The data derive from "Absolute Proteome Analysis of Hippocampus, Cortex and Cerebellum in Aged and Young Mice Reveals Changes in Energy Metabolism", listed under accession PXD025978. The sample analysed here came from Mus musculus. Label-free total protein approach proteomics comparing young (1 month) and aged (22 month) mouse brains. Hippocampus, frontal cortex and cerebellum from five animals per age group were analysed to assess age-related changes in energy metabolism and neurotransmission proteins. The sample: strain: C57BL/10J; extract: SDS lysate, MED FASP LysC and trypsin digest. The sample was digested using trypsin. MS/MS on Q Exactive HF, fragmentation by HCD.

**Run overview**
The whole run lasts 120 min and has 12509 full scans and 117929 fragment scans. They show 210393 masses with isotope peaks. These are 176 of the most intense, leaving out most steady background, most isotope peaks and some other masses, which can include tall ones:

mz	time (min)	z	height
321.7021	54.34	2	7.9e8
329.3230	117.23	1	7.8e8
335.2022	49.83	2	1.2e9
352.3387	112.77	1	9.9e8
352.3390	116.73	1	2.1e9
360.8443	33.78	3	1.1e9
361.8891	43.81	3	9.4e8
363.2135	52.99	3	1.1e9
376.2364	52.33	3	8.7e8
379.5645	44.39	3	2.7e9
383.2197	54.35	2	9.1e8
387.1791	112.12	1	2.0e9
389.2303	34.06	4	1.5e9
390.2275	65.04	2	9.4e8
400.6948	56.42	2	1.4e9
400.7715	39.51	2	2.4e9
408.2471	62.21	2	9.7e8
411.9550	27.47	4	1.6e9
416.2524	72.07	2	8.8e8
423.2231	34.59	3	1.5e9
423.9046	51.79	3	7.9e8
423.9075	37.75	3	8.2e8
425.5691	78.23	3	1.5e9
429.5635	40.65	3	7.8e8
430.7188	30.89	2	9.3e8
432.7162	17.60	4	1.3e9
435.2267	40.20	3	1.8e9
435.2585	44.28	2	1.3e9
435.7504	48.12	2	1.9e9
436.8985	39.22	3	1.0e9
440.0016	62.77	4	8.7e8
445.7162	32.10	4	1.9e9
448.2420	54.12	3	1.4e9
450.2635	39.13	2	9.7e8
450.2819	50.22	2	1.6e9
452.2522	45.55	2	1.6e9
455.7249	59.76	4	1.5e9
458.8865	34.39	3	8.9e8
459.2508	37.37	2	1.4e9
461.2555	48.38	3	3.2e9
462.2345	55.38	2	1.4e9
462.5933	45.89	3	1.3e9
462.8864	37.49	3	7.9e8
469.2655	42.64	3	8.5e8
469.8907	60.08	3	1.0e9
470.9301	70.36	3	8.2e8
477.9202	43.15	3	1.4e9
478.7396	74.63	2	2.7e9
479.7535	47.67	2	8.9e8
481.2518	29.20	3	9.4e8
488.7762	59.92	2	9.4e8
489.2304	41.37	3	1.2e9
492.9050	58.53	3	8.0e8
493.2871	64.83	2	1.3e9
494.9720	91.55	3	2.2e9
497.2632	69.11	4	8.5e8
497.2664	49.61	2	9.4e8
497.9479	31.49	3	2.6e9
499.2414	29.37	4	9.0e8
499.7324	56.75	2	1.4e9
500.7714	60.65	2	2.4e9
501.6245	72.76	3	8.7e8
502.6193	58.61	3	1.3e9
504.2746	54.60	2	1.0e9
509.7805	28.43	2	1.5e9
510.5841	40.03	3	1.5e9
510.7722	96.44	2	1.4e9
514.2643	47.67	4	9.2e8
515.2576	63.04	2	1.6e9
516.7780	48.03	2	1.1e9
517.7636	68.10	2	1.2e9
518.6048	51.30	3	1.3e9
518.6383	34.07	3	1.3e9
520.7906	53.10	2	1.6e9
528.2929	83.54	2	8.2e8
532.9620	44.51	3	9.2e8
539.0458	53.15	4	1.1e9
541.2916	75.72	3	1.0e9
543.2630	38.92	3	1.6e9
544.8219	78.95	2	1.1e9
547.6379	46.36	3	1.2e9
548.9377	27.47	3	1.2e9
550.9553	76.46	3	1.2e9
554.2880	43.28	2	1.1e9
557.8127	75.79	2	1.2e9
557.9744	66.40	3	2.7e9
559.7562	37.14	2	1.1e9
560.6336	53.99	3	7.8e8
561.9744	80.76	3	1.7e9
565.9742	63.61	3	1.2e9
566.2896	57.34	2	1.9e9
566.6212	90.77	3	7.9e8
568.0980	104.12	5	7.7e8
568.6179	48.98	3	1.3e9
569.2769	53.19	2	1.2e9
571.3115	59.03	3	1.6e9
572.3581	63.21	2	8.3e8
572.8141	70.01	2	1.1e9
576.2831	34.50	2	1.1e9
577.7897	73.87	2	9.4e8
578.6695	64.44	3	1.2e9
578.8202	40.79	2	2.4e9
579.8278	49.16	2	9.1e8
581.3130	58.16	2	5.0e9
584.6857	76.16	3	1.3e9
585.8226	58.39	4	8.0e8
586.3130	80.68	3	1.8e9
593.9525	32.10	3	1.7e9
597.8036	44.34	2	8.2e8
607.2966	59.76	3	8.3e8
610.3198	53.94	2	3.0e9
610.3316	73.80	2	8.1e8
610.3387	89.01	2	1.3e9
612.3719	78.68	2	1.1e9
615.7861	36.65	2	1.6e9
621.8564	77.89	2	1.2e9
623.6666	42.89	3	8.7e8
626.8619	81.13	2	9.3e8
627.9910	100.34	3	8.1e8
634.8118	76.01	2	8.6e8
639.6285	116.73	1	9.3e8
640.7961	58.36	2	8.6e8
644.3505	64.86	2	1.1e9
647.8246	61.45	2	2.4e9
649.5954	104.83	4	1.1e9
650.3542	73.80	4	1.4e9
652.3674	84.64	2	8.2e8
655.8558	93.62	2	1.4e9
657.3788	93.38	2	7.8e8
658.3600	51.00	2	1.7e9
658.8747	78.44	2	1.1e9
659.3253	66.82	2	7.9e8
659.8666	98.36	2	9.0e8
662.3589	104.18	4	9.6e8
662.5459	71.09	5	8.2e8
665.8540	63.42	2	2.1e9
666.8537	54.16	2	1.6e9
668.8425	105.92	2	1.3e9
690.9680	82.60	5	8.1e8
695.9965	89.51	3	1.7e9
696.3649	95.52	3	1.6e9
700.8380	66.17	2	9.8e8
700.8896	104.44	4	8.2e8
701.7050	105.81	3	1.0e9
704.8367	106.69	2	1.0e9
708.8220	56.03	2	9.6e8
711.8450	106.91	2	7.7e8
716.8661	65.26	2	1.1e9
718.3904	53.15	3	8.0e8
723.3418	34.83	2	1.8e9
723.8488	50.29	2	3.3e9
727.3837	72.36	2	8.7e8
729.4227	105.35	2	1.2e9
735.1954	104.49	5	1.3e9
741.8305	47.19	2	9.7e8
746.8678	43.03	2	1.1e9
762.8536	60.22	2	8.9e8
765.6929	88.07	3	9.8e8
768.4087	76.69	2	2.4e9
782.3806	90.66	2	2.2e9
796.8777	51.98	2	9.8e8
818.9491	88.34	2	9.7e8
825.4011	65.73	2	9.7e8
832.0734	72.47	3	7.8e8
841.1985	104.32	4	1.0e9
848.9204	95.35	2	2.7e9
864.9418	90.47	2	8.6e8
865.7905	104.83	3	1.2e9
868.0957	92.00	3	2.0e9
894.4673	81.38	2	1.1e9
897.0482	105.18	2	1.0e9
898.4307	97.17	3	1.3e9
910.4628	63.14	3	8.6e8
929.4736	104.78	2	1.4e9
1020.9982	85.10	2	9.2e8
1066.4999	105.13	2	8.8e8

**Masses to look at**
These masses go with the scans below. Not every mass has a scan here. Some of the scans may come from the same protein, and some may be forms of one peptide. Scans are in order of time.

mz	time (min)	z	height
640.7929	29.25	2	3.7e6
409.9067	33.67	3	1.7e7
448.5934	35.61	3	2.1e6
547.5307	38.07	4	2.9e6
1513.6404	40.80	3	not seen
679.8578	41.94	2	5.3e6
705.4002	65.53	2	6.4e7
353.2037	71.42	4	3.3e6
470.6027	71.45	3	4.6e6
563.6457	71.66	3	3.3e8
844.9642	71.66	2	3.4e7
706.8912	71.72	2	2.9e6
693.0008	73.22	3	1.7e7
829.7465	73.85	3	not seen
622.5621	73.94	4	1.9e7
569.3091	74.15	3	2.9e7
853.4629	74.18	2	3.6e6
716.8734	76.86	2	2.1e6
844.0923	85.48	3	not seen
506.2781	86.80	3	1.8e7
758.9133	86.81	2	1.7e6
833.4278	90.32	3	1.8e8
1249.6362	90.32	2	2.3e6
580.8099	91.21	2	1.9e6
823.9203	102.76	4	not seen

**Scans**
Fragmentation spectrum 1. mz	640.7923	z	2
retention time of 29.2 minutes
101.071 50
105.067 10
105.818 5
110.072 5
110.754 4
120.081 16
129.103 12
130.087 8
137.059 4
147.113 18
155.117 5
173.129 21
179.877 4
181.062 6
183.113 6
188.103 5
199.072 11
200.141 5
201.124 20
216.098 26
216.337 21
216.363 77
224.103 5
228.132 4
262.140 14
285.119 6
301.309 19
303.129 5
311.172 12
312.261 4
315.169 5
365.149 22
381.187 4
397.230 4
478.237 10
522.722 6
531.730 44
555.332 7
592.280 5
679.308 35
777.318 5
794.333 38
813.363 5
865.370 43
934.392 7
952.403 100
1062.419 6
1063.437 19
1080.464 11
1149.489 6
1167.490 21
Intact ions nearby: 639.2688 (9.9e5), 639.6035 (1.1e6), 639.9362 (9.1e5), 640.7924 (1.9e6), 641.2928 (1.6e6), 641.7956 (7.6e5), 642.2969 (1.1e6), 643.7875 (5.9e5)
Explained peaks: 147.113 [y1 +K], 262.140 [y2 +D], 365.149 [y3 +C], 478.237 [y4 +L], 592.280 [y5 +N], 679.308 [y6 +S], 794.333 [y7 +D], 865.370 [y8 +A], 952.403 [y9 +S], 1080.464 [y10 +Q], 1167.490 [y11 +S], 201.124 [b2 +LS], 129.103 [y1-H2O], 130.087 [y1-NH3], 777.318 [y7-NH3], 934.392 [y9-H2O], 1063.437 [y10-NH3], 531.730 [y10-H2O²⁺], 1149.489 [y11-H2O], 183.113 [b2-H2O], 311.172 [b3-H2O], 173.129 [a2], 188.103 [int. SQ-CO], 216.098 [int. SQ], 285.119 [int. SQS-H2O], 303.129 [int. SQS], 315.169 [int. SNL], 101.071 [immonium Q]
Call: LSQSADSNLCDK 99%
Source protein: Armadillo repeat-containing protein 8 (Armc8, Q9DBR3)

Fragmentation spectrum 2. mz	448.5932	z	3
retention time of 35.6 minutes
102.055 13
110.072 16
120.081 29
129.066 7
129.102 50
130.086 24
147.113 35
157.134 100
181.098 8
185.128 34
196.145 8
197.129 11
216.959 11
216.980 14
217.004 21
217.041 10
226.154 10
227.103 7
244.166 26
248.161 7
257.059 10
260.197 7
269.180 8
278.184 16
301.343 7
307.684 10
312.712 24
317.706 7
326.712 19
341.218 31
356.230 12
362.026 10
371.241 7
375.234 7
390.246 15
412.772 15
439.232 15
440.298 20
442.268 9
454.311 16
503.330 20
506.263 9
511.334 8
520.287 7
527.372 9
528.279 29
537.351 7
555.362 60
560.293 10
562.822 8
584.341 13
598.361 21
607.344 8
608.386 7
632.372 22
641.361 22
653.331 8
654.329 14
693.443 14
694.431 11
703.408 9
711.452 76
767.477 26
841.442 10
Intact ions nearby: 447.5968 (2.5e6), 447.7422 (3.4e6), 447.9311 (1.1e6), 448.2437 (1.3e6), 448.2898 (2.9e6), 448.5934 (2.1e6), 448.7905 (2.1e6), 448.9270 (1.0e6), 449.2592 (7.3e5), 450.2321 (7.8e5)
Explained peaks: no ion series assigned
Call: unassigned

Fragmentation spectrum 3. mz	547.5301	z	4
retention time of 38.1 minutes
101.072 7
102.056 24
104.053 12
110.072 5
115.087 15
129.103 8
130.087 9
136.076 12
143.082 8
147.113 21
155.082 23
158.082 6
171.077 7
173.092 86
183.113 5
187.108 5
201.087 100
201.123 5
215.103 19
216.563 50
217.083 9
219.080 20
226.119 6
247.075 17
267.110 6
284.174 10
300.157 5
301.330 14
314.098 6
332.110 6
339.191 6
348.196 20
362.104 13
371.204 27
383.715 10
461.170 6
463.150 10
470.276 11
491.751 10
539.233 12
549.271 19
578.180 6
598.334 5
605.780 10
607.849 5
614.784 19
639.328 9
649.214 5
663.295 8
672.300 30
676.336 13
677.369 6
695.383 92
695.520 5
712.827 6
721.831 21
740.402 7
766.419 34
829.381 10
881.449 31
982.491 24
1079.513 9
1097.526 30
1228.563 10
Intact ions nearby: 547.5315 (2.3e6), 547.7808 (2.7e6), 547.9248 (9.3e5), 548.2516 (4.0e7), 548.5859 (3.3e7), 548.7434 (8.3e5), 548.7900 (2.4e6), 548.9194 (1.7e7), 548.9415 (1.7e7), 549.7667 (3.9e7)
Explained peaks: no ion series assigned
Call: no confident match

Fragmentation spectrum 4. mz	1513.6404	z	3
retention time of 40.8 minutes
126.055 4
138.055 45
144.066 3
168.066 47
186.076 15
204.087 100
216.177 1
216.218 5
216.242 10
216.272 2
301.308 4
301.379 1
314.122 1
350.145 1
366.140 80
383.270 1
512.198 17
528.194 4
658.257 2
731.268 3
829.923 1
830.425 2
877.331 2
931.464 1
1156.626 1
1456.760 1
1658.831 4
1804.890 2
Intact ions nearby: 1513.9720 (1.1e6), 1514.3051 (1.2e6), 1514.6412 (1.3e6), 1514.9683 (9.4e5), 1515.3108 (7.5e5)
Explained peaks: no ion series assigned
Call: not identified

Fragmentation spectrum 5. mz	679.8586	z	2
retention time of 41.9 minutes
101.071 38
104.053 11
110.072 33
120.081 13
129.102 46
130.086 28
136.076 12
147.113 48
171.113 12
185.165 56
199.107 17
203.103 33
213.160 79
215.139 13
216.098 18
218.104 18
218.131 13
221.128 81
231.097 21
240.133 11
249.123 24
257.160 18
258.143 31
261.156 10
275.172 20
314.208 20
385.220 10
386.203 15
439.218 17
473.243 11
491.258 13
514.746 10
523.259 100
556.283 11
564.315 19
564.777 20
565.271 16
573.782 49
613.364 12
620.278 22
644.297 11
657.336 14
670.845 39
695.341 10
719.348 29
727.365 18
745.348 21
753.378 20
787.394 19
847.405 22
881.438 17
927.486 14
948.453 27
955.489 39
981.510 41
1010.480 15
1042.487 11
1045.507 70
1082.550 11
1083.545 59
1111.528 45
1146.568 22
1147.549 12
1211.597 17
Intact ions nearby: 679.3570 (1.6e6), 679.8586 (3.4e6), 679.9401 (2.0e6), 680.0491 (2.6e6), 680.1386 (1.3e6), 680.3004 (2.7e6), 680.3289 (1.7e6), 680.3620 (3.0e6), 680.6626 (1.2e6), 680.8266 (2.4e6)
Explained peaks: 203.103 [y2 +PS], 473.243 [y4 +NR], 620.278 [y5 +M(+15.99)], 719.348 [y6 +V], 847.405 [y7 +Q], 948.453 [y8 +T], 1045.507 [y9 +P], 523.259 [y9²⁺], 1146.568 [y10 +T], 573.782 [y10²⁺], 213.160 [b2 +VL], 314.208 [b3 +T], 556.283 [y5-CH4SO], 981.510 [y9-CH4SO], 491.258 [y9-CH4SO²⁺], 514.746 [y9-NH3²⁺], 1082.550 [y10-CH4SO], 564.777 [y10-H2O²⁺], 565.271 [y10-NH3²⁺], 185.165 [a2], 670.845 [precursor-H2O²⁺], 101.071 [immonium Q], 104.053 [immonium M]
Call: VLTPTQVM(+15.99)NRPS 99%
Source protein: Phosphatidylethanolamine-binding protein 1 (Pebp1, P70296)

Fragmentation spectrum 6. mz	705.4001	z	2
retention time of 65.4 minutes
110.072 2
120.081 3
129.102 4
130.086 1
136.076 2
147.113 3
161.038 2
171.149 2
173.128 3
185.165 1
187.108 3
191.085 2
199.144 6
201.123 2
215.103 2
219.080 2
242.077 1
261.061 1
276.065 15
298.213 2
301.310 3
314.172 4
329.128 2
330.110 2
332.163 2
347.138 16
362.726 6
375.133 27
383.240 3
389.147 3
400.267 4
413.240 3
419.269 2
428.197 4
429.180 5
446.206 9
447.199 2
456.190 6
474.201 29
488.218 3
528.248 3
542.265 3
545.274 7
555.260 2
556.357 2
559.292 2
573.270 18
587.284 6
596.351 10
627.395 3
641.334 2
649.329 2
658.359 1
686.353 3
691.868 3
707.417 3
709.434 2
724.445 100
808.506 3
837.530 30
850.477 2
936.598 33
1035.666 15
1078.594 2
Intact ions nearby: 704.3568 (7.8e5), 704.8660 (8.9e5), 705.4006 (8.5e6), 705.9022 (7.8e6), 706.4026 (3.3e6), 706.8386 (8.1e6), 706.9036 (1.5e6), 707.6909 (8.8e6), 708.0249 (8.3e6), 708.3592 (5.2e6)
Explained peaks: 147.113 [y1 +K], 724.445 [y6], 362.726 [y6²⁺], 837.530 [y7 +I], 419.269 [y7²⁺], 129.102 [y1-H2O], 130.086 [y1-NH3], 707.417 [y6-NH3], 110.072 [immonium H]
Call: LRDMGIVDILHK 50% / none of these 50%
Source protein: Armadillo repeat-containing protein 8 (Armc8, Q9DBR3), if the peptide is right

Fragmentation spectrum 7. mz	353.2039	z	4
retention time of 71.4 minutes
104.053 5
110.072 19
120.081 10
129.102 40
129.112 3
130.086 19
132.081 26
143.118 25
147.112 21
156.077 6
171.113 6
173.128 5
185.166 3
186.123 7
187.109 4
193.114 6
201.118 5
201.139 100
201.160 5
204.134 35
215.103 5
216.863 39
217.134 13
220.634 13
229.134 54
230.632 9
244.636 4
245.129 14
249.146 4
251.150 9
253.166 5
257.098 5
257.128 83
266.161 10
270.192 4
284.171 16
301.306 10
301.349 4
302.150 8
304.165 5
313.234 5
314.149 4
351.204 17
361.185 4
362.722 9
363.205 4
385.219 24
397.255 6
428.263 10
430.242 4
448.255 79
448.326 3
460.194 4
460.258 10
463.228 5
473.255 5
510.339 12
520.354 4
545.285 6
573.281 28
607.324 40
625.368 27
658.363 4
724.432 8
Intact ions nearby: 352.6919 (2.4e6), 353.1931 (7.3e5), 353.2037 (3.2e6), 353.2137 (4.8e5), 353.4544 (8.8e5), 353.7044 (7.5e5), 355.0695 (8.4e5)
Explained peaks: 147.112 [y1 +K], 284.171 [y2 +H], 397.255 [y3 +L], 510.339 [y4 +I], 625.368 [y5 +D], 724.432 [y6 +V], 362.722 [y6²⁺], 270.192 [b2 +LR], 385.219 [b3 +D], 193.114 [b3²⁺], 573.281 [b5 +MG], 129.102 [y1-H2O], 130.086 [y1-NH3], 266.161 [y2-H2O], 253.166 [b2-NH3], 545.285 [a5], 460.194 [int. RDMG], 104.053 [immonium M], 110.072 [immonium H], 129.112 [immonium R]
Call: LRDMGIVDILHK 99%
Source protein: Armadillo repeat-containing protein 8 (Armc8, Q9DBR3)

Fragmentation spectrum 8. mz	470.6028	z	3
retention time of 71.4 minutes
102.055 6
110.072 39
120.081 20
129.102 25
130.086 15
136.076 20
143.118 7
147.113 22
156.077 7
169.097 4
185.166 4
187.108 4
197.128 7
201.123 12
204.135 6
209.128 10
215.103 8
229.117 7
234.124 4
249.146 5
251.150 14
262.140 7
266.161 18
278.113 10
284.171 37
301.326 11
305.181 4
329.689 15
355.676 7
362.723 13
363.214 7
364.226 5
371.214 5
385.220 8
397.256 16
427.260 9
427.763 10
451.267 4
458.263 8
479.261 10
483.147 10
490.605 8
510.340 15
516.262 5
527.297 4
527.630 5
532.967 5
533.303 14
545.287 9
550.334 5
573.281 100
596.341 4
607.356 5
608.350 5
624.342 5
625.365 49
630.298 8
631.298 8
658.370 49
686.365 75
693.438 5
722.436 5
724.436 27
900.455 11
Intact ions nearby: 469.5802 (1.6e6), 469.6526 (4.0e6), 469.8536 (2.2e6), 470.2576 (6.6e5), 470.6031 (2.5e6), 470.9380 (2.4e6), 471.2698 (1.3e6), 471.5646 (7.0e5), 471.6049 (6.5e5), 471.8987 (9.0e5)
Same neutral mass as scan 7, at another charge and at about the same time. Recurring here: that scan's b5, y1, y2, y3, y4, y5, y6 and y6²⁺.
Explained peaks: 147.113 [y1 +K], 284.171 [y2 +H], 397.256 [y3 +L], 510.340 [y4 +I], 625.365 [y5 +D], 724.436 [y6 +V], 362.723 [y6²⁺], 385.220 [b3 +LRD], 516.262 [b4 +M], 573.281 [b5 +G], 686.365 [b6 +I], 900.455 [b8 +VD], 129.102 [y1-H2O], 130.086 [y1-NH3], 266.161 [y2-H2O], 607.356 [y5-H2O], 545.287 [a5], 658.370 [a6], 187.108 [int. VD-CO], 201.123 [int. DI-CO], 215.103 [int. VD], 229.117 [int. DI], 251.150 [int. LH], 479.261 [int. DILH], 110.072 [immonium H]
Call: LRDMGIVDILHK 99%
Source protein: Armadillo repeat-containing protein 8 (Armc8, Q9DBR3)

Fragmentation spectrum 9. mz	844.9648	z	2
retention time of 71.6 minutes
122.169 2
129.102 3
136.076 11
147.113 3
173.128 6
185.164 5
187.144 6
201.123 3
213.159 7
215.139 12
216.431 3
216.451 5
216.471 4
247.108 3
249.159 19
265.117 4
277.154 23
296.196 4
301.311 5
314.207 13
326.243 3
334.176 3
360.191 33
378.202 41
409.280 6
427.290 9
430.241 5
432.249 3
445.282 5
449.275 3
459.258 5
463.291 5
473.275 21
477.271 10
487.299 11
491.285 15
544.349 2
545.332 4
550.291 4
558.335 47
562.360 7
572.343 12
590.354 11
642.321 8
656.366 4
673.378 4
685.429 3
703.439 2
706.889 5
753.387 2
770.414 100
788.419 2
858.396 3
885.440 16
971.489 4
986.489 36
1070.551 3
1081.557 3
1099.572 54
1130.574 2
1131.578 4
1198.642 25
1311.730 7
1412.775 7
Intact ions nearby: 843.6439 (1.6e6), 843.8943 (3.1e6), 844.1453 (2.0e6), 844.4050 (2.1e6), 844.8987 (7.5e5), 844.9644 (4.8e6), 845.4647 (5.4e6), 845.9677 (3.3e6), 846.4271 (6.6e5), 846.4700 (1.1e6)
Explained peaks: 147.113 [y1 +K], 487.299 [y4 +PSR], 558.335 [y5 +A], 770.414 [y7 +PD], 885.440 [y8 +D], 986.489 [y9 +T], 1099.572 [y10 +L], 550.291 [y10²⁺], 1198.642 [y11 +V], 1311.730 [y12 +L], 656.366 [y12²⁺], 1412.775 [y13 +T], 706.889 [y13²⁺], 788.419 [y14²⁺ +Y], 277.154 [b2 +LY], 378.202 [b3 +T], 491.285 [b4 +L], 590.354 [b5 +V], 703.439 [b6 +L], 129.102 [y1-H2O], 753.387 [y7-NH3], 1081.557 [y10-H2O], 360.191 [b3-H2O], 473.275 [b4-H2O], 572.343 [b5-H2O], 685.429 [b6-H2O], 249.159 [a2], 463.291 [a4], 562.360 [a5], 185.164 [int. LV-CO], 187.144 [int. TL-CO], 213.159 [int. LV], 215.139 [int. TL], 247.108 [int. YT-H2O], 265.117 [int. YT], 296.196 [int. TLV-H2O], 314.207 [int. TLV], 326.243 [int. LVL], 427.290 [int. TLVL], 477.271 [int. YTLV], 136.076 [immonium Y]
Call: LYTLVLTDPDAPSRK 99%
Source protein: Phosphatidylethanolamine-binding protein 1 (Pebp1, P70296)

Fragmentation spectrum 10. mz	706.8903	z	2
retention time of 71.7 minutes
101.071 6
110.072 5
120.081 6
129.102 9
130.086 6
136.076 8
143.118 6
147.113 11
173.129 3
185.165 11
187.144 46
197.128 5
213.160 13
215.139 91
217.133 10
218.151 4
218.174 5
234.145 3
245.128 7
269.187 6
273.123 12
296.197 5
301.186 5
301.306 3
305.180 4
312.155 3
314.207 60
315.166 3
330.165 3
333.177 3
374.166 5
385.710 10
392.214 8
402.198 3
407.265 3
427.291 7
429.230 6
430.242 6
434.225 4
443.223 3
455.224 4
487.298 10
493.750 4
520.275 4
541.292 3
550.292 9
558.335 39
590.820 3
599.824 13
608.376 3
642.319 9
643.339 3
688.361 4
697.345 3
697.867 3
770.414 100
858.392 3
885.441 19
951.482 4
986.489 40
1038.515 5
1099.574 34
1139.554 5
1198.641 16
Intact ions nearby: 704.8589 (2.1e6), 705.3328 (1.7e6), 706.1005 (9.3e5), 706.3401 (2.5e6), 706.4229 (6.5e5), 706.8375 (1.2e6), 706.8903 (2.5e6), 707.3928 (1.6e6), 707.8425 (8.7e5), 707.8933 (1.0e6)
Compared with scan 9, the neutral mass is about 276.15 Da lighter. Recurring here: scan 9's y4, y5, y7, y8, y9, y10, y10²⁺ and y11. Moved by the same mass: that scan's b4 to 215.139 (b2 here), b5 to 314.207 (b3 here), b6 to 427.291 (b4 here).
Explained peaks: 147.113 [y1 +K], 487.298 [y4 +PSR], 558.335 [y5 +A], 770.414 [y7 +PD], 385.710 [y7²⁺], 885.441 [y8 +D], 443.223 [y8²⁺], 986.489 [y9 +T], 493.750 [y9²⁺], 1099.574 [y10 +L], 550.292 [y10²⁺], 1198.641 [y11 +V], 599.824 [y11²⁺], 215.139 [b2 +TL], 314.207 [b3 +V], 427.291 [b4 +L], 129.102 [y1-H2O], 130.086 [y1-NH3], 590.820 [y11-H2O²⁺], 197.128 [b2-H2O], 296.197 [b3-H2O], 187.144 [a2], 185.165 [int. LV-CO], 213.160 [int. LV], 312.155 [int. LTD-H2O], 330.165 [int. LTD]
Call: TLVLTDPDAPSRK 99%
Source protein: Phosphatidylethanolamine-binding protein 1 (Pebp1, P70296)

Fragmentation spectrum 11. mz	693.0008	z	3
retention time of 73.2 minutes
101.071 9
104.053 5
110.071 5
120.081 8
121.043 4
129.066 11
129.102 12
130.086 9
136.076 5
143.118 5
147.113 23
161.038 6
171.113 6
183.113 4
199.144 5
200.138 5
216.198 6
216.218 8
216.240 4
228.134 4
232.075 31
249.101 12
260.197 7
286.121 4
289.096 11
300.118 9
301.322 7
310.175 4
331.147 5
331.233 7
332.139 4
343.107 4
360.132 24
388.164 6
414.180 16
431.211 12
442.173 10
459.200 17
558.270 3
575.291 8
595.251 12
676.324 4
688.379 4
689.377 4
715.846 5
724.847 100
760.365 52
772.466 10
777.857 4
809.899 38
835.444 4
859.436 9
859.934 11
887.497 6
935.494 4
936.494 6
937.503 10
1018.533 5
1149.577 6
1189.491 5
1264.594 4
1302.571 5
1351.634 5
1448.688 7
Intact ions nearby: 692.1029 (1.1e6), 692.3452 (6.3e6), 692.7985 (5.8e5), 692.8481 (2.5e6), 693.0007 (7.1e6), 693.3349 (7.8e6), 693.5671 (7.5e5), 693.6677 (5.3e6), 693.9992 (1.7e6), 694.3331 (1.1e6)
Explained peaks: 147.113 [y1 +K], 260.197 [y2 +I], 331.233 [y3 +A], 772.466 [y7], 887.497 [y8 +D], 1018.533 [y9 +M], 1149.577 [y10 +M], 575.291 [y10²⁺], 1264.594 [y11 +D], 1351.634 [y12 +S], 676.324 [y12²⁺], 1448.688 [y13 +P], 724.847 [y13²⁺], 760.365 [y14²⁺ +A], 809.899 [y15²⁺ +V], 859.436 [y16²⁺ +V], 129.066 [b2 +AG], 232.075 [b3 +C], 360.132 [b4 +Q], 459.200 [b5 +V], 558.270 [b6 +V], 129.102 [y1-H2O], 130.086 [y1-NH3], 715.846 [y13-H2O²⁺], 343.107 [b4-NH3], 442.173 [b5-NH3], 101.071 [a2], 332.139 [a4], 143.118 [int. VA-CO], 161.038 [int. GC], 171.113 [int. VA], 199.144 [int. VV], 200.138 [int. QV-CO], 228.134 [int. QV], 289.096 [int. GCQ], 300.118 [int. PSD], 388.164 [int. GCQV], 104.053 [immonium M], 859.934 [y16²⁺ M+1]
Call: AGCQVVAPSDMMDGRVEAIK 99%
Source protein: Delta-aminolevulinic acid dehydratase (Alad, P10518)

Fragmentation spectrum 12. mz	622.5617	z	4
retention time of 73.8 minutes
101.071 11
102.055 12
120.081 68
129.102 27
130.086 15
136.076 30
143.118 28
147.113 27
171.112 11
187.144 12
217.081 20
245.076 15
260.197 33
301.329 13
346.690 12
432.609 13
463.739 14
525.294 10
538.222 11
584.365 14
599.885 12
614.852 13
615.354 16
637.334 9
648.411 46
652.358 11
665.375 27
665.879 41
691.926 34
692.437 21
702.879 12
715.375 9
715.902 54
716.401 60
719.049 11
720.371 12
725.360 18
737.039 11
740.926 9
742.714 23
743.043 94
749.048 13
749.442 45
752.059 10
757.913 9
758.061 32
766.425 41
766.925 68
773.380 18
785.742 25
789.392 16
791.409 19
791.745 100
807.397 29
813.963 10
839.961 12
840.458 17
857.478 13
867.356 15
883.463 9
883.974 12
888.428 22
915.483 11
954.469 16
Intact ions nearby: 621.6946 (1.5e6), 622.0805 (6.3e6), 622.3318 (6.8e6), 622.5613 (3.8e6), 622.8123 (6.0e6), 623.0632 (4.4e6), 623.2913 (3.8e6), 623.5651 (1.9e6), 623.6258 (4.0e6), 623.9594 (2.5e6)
Explained peaks: 147.113 [y1 +K], 599.885 [y10²⁺], 648.411 [y11²⁺ +P], 432.609 [y11³⁺], 691.926 [y12²⁺ +S], 749.442 [y13²⁺ +D], 813.963 [y14²⁺ +E], 857.478 [y15²⁺ +S], 791.409 [y22³⁺], 245.076 [b2 +DE], 129.102 [y1-H2O], 130.086 [y1-NH3], 740.926 [y13-NH3²⁺], 217.081 [a2], 101.071 [immonium Q], 102.055 [immonium E]
Call: DEQGSAADSEDSPTIEAVRLLRK 90%
Source protein: Delta-aminolevulinic acid dehydratase (Alad, P10518)
Probably co-isolated: DHADVSNQLYACYAIGK (3+, m/z 623.29): 538.222 [b5], 725.360 [y7], 867.356 [b8], 888.428 [y8]

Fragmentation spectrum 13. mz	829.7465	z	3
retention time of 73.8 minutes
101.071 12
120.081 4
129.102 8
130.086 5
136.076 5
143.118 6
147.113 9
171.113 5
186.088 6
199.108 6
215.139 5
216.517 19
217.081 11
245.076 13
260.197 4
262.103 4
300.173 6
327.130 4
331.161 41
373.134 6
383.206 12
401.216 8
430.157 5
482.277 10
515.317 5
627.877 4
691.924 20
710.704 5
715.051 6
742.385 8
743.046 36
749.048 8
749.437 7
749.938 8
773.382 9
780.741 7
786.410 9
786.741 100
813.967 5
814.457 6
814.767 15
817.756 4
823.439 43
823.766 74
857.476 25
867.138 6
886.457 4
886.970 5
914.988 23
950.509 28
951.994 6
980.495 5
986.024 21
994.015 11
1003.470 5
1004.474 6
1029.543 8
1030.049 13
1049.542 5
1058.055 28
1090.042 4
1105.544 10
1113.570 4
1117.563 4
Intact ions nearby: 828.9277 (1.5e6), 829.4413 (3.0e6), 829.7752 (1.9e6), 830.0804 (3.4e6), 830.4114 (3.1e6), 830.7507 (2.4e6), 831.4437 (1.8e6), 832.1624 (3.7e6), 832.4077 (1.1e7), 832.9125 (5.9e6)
Same neutral mass as scan 12, at another charge and at about the same time. Recurring here: scan 12's b2, y1, y12²⁺, y13²⁺, y14²⁺ and y15²⁺.
Explained peaks: 147.113 [y1 +K], 691.924 [y12²⁺], 749.437 [y13²⁺ +D], 813.967 [y14²⁺ +E], 857.476 [y15²⁺ +S], 914.988 [y16²⁺ +D], 950.509 [y17²⁺ +A], 986.024 [y18²⁺ +A], 1029.543 [y19²⁺ +S], 1058.055 [y20²⁺ +G], 245.076 [b2 +DE], 373.134 [b3 +Q], 430.157 [b4 +G], 129.102 [y1-H2O], 130.086 [y1-NH3], 1049.542 [y20-NH3²⁺], 1113.570 [y21-NH3²⁺], 217.081 [a2], 101.071 [immonium Q], 749.938 [y13²⁺ M+1], 1030.049 [y19²⁺ M+1]
Call: DEQGSAADSEDSPTIEAVRLLRK 99%
Source protein: Delta-aminolevulinic acid dehydratase (Alad, P10518)

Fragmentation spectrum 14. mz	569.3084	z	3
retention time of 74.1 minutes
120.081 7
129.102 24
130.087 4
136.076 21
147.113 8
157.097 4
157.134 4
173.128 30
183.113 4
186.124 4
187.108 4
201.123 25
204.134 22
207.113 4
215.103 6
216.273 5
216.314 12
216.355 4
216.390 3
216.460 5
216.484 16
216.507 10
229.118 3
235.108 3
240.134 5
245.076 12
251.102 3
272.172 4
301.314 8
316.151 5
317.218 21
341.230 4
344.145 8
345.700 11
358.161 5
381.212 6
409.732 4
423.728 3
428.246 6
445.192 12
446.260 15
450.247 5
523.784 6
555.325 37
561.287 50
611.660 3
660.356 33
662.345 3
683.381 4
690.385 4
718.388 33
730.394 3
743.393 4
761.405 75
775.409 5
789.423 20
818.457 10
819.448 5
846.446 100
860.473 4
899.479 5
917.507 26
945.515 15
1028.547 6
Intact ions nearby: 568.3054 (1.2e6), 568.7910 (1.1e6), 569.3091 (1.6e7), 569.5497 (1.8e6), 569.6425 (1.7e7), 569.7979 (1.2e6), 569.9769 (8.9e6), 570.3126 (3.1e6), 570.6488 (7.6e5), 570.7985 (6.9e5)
Explained peaks: 147.113 [y1 +K], 204.134 [y2 +G], 317.218 [y3 +L], 446.260 [y4 +E], 561.287 [y5 +D], 660.356 [y6 +V], 761.405 [y7 +T], 860.473 [y8 +V], 341.230 [b3 +ALR], 555.325 [b5 +VD], 718.388 [b6 +Y], 789.423 [b7 +A], 846.446 [b8 +G], 423.728 [b8²⁺], 945.515 [b9 +V], 523.784 [b10²⁺ +T], 129.102 [y1-H2O], 130.087 [y1-NH3], 186.124 [y2-H2O], 187.108 [y2-NH3], 428.246 [y4-H2O], 743.393 [y7-H2O], 899.479 [y9-H2O], 450.247 [y9-H2O²⁺], 1028.547 [b10-H2O], 157.134 [a2], 157.097 [int. GV], 173.128 [int. VT-CO], 183.113 [int. VT-H2O], 201.123 [int. VT], 207.113 [int. YA-CO], 215.103 [int. VD], 235.108 [int. YA], 245.076 [int. DE], 316.151 [int. TVD], 344.145 [int. VDE], 358.161 [int. DEL], 445.192 [int. TVDE], 136.076 [immonium Y]
Call: ALRVDYAGVTVDELGK 99%
Source protein: Phosphatidylethanolamine-binding protein 1 (Pebp1, P70296)

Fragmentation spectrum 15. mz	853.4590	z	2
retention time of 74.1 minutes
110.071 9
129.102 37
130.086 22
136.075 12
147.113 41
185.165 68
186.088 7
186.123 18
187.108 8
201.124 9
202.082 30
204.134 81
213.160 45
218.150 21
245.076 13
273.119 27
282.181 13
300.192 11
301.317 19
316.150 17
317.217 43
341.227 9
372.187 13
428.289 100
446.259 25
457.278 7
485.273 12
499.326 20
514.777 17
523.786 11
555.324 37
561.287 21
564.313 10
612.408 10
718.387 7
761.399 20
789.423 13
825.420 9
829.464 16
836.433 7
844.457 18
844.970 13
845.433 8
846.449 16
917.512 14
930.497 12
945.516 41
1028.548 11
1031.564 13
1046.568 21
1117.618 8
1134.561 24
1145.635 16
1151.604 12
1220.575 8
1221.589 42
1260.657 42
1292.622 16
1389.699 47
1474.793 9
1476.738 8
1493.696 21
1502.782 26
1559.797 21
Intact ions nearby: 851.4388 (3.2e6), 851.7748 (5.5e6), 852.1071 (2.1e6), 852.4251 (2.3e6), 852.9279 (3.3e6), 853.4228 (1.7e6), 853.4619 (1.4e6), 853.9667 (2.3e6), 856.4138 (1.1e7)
Same neutral mass as scan 14, at another charge and at about the same time. The peaks in common include that scan's b9, b10²⁺, y1, y2, y3, y4, y5 and y7.
Explained peaks: 147.113 [y1 +K], 204.134 [y2 +G], 317.217 [y3 +L], 446.259 [y4 +E], 561.287 [y5 +D], 761.399 [y7 +TV], 1151.604 [y11], 341.227 [b3 +ALR], 555.324 [b5 +VD], 718.387 [b6 +Y], 789.423 [b7 +A], 846.449 [b8 +G], 945.516 [b9 +V], 1046.568 [b10 +T], 523.786 [b10²⁺], 1145.635 [b11 +V], 1260.657 [b12 +D], 1389.699 [b13 +E], 1502.782 [b14 +L], 1559.797 [b15 +G], 129.102 [y1-H2O], 130.086 [y1-NH3], 186.123 [y2-H2O], 187.108 [y2-NH3], 300.192 [y3-NH3], 1134.561 [y11-NH3], 1028.548 [b10-H2O], 514.777 [b10-H2O²⁺], 564.313 [b11-H2O²⁺], 1474.793 [a14], 844.457 [precursor-H2O²⁺], 201.124 [int. VT], 245.076 [int. DE], 316.150 [int. TVD], 136.075 [immonium Y]
Call: ALRVDYAGVTVDELGK 99%
Source protein: Phosphatidylethanolamine-binding protein 1 (Pebp1, P70296)

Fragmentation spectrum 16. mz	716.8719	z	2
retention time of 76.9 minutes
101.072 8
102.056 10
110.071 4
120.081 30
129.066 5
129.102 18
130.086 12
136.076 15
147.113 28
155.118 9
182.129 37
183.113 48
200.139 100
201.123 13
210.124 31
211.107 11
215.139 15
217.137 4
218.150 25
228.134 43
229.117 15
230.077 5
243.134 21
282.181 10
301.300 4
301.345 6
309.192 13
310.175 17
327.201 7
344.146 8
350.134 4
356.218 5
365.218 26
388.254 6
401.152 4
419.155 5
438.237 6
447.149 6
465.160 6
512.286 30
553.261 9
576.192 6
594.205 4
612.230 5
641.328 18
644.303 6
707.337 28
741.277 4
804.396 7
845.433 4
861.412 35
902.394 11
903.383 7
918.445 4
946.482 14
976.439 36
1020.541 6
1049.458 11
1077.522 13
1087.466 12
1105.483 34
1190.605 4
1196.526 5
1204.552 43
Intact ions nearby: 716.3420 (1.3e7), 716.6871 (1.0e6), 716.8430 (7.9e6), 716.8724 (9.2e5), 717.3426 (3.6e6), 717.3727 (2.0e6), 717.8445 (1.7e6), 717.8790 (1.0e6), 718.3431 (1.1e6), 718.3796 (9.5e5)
Explained peaks: 147.113 [y1 +K], 388.254 [y3 +LQ], 845.433 [y7], 946.482 [y8 +T], 1077.522 [y9 +M], 1190.605 [y10 +I], 243.134 [b2 +EL], 356.218 [b3 +I], 129.102 [y1-H2O], 130.086 [y1-NH3], 102.056 [a1], 215.139 [a2], 101.072 [immonium Q]
Call: ELIMTNDDILQK 90%
Source protein: Armadillo repeat-containing protein 8 (Armc8, Q9DBR3)

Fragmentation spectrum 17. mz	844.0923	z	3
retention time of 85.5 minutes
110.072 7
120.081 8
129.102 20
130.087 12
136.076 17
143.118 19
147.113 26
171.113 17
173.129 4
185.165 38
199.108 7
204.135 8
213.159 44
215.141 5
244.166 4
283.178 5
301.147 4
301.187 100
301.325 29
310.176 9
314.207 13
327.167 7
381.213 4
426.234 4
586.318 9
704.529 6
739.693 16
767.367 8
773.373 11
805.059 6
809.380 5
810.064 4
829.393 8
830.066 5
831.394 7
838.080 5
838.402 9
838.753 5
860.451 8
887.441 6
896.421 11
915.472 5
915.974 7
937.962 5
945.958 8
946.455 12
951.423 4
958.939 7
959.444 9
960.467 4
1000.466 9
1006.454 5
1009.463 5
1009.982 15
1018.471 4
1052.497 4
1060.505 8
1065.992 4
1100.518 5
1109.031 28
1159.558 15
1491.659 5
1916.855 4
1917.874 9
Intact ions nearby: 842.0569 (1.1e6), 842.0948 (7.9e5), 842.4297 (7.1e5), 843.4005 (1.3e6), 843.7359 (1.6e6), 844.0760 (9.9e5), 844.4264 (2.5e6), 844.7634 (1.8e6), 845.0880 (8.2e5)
Explained peaks: 147.113 [y1 +K], 204.135 [y2 +G], 301.187 [y3 +P], 586.318 [y6 +GLD], 896.421 [y16²⁺], 945.958 [y17²⁺ +V], 1009.982 [y18²⁺ +Q], 1060.505 [y19²⁺ +T], 1109.031 [y20²⁺ +P], 739.693 [y20³⁺], 1159.558 [y21²⁺ +T], 773.373 [y21³⁺], 213.159 [b2 +VL], 314.207 [b3 +T], 915.472 [b16²⁺], 129.102 [y1-H2O], 130.087 [y1-NH3], 283.178 [y3-H2O], 1100.518 [y20-NH3²⁺], 185.165 [a2], 838.080 [precursor-H2O³⁺], 143.118 [int. GL-CO], 171.113 [int. GL], 199.108 [int. TP], 215.141 [int. LT], 327.167 [int. PTQ], 426.234 [int. PTQV], 915.974 [b16²⁺ M+1], 946.455 [y17²⁺ M+1]
Call: VLTPTQVM(+15.99)NRP(+15.99)SSISWDGLDPGK 40% / VLTPTQVM(+15.99)NRPSSISW(+15.99)DGLDPGK 25% / none of these 35%
The fragments leave the site open.
Source protein: Phosphatidylethanolamine-binding protein 1 (Pebp1, P70296), if the peptide is right

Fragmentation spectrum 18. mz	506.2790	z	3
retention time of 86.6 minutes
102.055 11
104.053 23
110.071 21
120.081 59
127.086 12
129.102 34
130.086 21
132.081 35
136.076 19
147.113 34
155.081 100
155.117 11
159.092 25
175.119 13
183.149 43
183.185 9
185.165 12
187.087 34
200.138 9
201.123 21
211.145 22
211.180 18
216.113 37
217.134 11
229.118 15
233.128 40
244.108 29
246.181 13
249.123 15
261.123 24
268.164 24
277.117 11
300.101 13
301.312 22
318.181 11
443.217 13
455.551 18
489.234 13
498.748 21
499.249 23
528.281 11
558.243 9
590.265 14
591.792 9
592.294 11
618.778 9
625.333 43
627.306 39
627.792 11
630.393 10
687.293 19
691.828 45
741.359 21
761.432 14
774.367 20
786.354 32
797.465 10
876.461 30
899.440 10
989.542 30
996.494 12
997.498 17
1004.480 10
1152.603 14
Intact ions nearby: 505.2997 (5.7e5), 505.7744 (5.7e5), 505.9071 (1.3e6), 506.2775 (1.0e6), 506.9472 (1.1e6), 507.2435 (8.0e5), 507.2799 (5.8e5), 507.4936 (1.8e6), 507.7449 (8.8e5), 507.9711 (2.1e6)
Explained peaks: 147.113 [y1 +K], 246.181 [y2 +V], 630.393 [y5 +VRE], 761.432 [y6 +M], 876.461 [y7 +D], 989.542 [y8 +L], 1152.603 [y9 +Y], 625.333 [y10²⁺ +P], 155.081 [b2 +PG], 268.164 [b3 +L], 528.281 [b5 +PY], 129.102 [y1-H2O], 130.086 [y1-NH3], 127.086 [a2], 489.234 [int. PYLD], 102.055 [immonium E], 104.053 [immonium M], 136.076 [immonium Y]
Call: PGLPYLDMVREVK 99%
Source protein: Delta-aminolevulinic acid dehydratase (Alad, P10518)

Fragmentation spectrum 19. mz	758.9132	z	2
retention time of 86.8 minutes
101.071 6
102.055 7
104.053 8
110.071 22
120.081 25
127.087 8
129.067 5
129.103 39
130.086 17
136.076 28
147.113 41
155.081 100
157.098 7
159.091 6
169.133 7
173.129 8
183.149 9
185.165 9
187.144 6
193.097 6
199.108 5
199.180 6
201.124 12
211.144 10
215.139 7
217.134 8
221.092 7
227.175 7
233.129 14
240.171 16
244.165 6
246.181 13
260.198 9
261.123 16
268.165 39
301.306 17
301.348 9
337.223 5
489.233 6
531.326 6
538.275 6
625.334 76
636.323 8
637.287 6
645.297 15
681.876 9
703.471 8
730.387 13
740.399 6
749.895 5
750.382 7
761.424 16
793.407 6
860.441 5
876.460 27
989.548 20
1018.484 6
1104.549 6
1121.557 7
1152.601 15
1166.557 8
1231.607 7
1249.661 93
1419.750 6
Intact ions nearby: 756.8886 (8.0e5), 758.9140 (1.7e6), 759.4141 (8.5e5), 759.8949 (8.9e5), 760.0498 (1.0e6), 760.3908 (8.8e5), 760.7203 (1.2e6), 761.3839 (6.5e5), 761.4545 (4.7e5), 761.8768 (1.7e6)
The same neutral mass as scan 18, at another charge and at about the same time. The peaks in common include that scan's b3, y1, y2, y6, y7, y8, y9 and y10²⁺.
Explained peaks: 147.113 [y1 +K], 246.181 [y2 +V], 531.326 [y4 +RE], 761.424 [y6 +MV], 876.460 [y7 +D], 989.548 [y8 +L], 1152.601 [y9 +Y], 1249.661 [y10 +P], 625.334 [y10²⁺], 681.876 [y11²⁺ +L], 1419.750 [y12 +G], 155.081 [b2 +PG], 268.165 [b3 +L], 636.323 [b11²⁺], 129.103 [y1-H2O], 130.086 [y1-NH3], 127.087 [a2], 240.171 [a3], 183.149 [int. LP-CO], 211.144 [int. LP], 233.129 [int. PY-CO], 261.123 [int. PY], 489.233 [int. PYLD], 102.055 [immonium E], 104.053 [immonium M], 136.076 [immonium Y]
Call: PGLPYLDMVREVK 99%
Source protein: Delta-aminolevulinic acid dehydratase (Alad, P10518)

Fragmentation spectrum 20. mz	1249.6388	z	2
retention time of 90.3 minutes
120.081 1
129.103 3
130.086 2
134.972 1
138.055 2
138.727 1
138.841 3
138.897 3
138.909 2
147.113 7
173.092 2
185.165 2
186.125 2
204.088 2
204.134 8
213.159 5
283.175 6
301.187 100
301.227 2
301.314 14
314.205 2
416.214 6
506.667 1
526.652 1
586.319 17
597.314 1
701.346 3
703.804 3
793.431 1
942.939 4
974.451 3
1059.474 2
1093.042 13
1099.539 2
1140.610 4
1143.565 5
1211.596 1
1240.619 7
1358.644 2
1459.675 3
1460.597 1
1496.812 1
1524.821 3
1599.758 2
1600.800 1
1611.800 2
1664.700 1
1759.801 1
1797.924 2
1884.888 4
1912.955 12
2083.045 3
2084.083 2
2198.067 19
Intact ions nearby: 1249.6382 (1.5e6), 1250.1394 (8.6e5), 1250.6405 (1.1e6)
Relative to scan 5, this peptide measures about 1139.56 Da heavier. Recurring here: scan 5's b2 and b3. Shifted by that mass, divided by the ion's charge: scan 5's y9²⁺ to 1093.042 (y20²⁺ here), y10²⁺ to 1143.565 (y21²⁺ here).
Explained peaks: 147.113 [y1 +K], 204.134 [y2 +G], 301.187 [y3 +P], 416.214 [y4 +D], 586.319 [y6 +GL], 701.346 [y7 +D], 974.451 [y9 +SW], 1358.644 [y13], 1093.042 [y20²⁺], 1143.565 [y21²⁺ +T], 213.159 [b2 +VL], 314.205 [b3 +T], 1140.610 [b10], 1524.821 [b14], 1797.924 [b16 +SW], 1912.955 [b17 +D], 2083.045 [b19 +GL], 2198.067 [b20 +D], 1099.539 [b20²⁺], 129.103 [y1-H2O], 130.086 [y1-NH3], 186.125 [y2-H2O], 283.175 [y3-H2O], 1611.800 [y15-NH3], 185.165 [a2], 1240.619 [precursor-H2O²⁺]
Call: VLTPTQVMNRPSSISWDGLDPGK 90%
Source protein: Phosphatidylethanolamine-binding protein 1 (Pebp1, P70296)

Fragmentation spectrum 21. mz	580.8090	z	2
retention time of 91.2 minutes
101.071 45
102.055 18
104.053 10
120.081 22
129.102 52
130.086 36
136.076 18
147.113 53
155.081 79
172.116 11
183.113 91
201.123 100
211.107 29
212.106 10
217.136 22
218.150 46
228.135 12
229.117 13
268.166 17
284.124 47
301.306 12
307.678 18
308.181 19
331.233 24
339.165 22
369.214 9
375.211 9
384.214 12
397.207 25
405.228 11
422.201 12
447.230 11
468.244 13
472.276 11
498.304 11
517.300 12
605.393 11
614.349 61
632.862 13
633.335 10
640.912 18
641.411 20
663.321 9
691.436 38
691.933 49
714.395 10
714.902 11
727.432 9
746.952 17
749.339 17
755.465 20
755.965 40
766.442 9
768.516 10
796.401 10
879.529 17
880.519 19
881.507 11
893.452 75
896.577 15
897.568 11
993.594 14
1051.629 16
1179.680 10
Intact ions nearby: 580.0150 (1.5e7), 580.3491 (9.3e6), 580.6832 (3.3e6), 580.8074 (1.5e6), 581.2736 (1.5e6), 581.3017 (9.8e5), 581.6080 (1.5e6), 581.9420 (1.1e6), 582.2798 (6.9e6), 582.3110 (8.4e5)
Compared with scan 19, this peptide measures about 356.21 Da lighter. Recurring here: scan 19's b2 and b3. Moved by the same mass, divided by the ion's charge: that scan's y8 to 633.335 (y5 here), y9 to 796.401 (y6 here), y10 to 893.452 (y7 here), y10²⁺ to 447.230 (y7²⁺ here).
Explained peaks: 405.228 [y3 +MVR], 633.335 [y5 +LD], 796.401 [y6 +Y], 893.452 [y7 +P], 447.230 [y7²⁺], 155.081 [b2 +PG], 268.166 [b3 +L], 104.053 [immonium M], 136.076 [immonium Y]
Call: PGLPYLDMVR 99%
Source protein: Delta-aminolevulinic acid dehydratase (Alad, P10518)

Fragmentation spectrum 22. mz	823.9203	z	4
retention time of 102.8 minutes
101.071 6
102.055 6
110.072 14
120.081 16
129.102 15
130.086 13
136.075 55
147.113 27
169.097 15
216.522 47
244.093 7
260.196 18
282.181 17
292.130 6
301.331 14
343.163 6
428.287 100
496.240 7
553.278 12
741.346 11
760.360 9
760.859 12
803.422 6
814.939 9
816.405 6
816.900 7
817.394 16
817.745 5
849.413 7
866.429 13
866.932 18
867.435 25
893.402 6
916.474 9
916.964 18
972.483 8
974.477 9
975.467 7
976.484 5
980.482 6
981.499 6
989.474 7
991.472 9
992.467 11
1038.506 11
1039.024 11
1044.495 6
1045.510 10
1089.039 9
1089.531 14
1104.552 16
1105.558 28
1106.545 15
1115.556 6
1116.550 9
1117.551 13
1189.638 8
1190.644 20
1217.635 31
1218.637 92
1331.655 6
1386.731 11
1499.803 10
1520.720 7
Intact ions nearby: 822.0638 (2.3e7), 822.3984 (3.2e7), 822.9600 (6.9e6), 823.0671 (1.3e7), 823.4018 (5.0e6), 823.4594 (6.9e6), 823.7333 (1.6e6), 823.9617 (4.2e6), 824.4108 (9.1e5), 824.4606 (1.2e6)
Explained peaks: no ion series assigned
Call: unidentified

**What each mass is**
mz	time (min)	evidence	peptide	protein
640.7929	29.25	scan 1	LSQSADSNLCDK	Armc8
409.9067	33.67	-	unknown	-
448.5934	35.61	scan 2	unknown	-
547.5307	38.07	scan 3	unknown	-
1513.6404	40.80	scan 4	unknown	-
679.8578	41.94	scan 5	VLTPTQVM(+15.99)NRPS	Pebp1
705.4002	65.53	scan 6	LRDMGIVDILHK (only a guess)	Armc8, if the peptide is right
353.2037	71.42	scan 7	LRDMGIVDILHK	Armc8
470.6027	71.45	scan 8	LRDMGIVDILHK	Armc8
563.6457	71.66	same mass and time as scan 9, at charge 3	LYTLVLTDPDAPSRK	Pebp1
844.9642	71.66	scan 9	LYTLVLTDPDAPSRK	Pebp1
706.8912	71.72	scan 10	TLVLTDPDAPSRK	Pebp1
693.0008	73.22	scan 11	AGCQVVAPSDMMDGRVEAIK	Alad
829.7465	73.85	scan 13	DEQGSAADSEDSPTIEAVRLLRK	Alad
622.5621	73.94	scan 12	DEQGSAADSEDSPTIEAVRLLRK	Alad
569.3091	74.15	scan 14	ALRVDYAGVTVDELGK	Pebp1
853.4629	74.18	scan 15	ALRVDYAGVTVDELGK	Pebp1
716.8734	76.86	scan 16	ELIMTNDDILQK	Armc8
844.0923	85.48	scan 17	VLTPTQVM(+15.99)NRP(+15.99)SSISWDGLDPGK (only a guess)	Pebp1, if the peptide is right
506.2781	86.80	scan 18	PGLPYLDMVREVK	Alad
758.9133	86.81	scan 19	PGLPYLDMVREVK	Alad
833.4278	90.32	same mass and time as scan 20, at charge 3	VLTPTQVMNRPSSISWDGLDPGK	Pebp1
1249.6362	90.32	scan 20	VLTPTQVMNRPSSISWDGLDPGK	Pebp1
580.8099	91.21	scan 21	PGLPYLDMVR	Alad
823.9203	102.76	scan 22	unknown	-

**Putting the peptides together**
- Scans 1, 7, 8 and 16: 3 peptides of Armadillo repeat-containing protein 8 (Armc8, Q9DBR3). These scans cover residues 591-602 and 640-663 of its 673 residues. Scan 6 may belong here too.
- Scans 5, 9, 10, 14, 15 and 20: 5 peptides of Phosphatidylethanolamine-binding protein 1 (Pebp1, P70296). These scans cover residues 24-77 of its 187 residues. Scan 17 may belong here too.
- Scans 11, 12, 13, 18, 19 and 21: 4 peptides of Delta-aminolevulinic acid dehydratase (Alad, P10518). These scans cover residues 88-110, 160-179 and 253-265 of its 330 residues.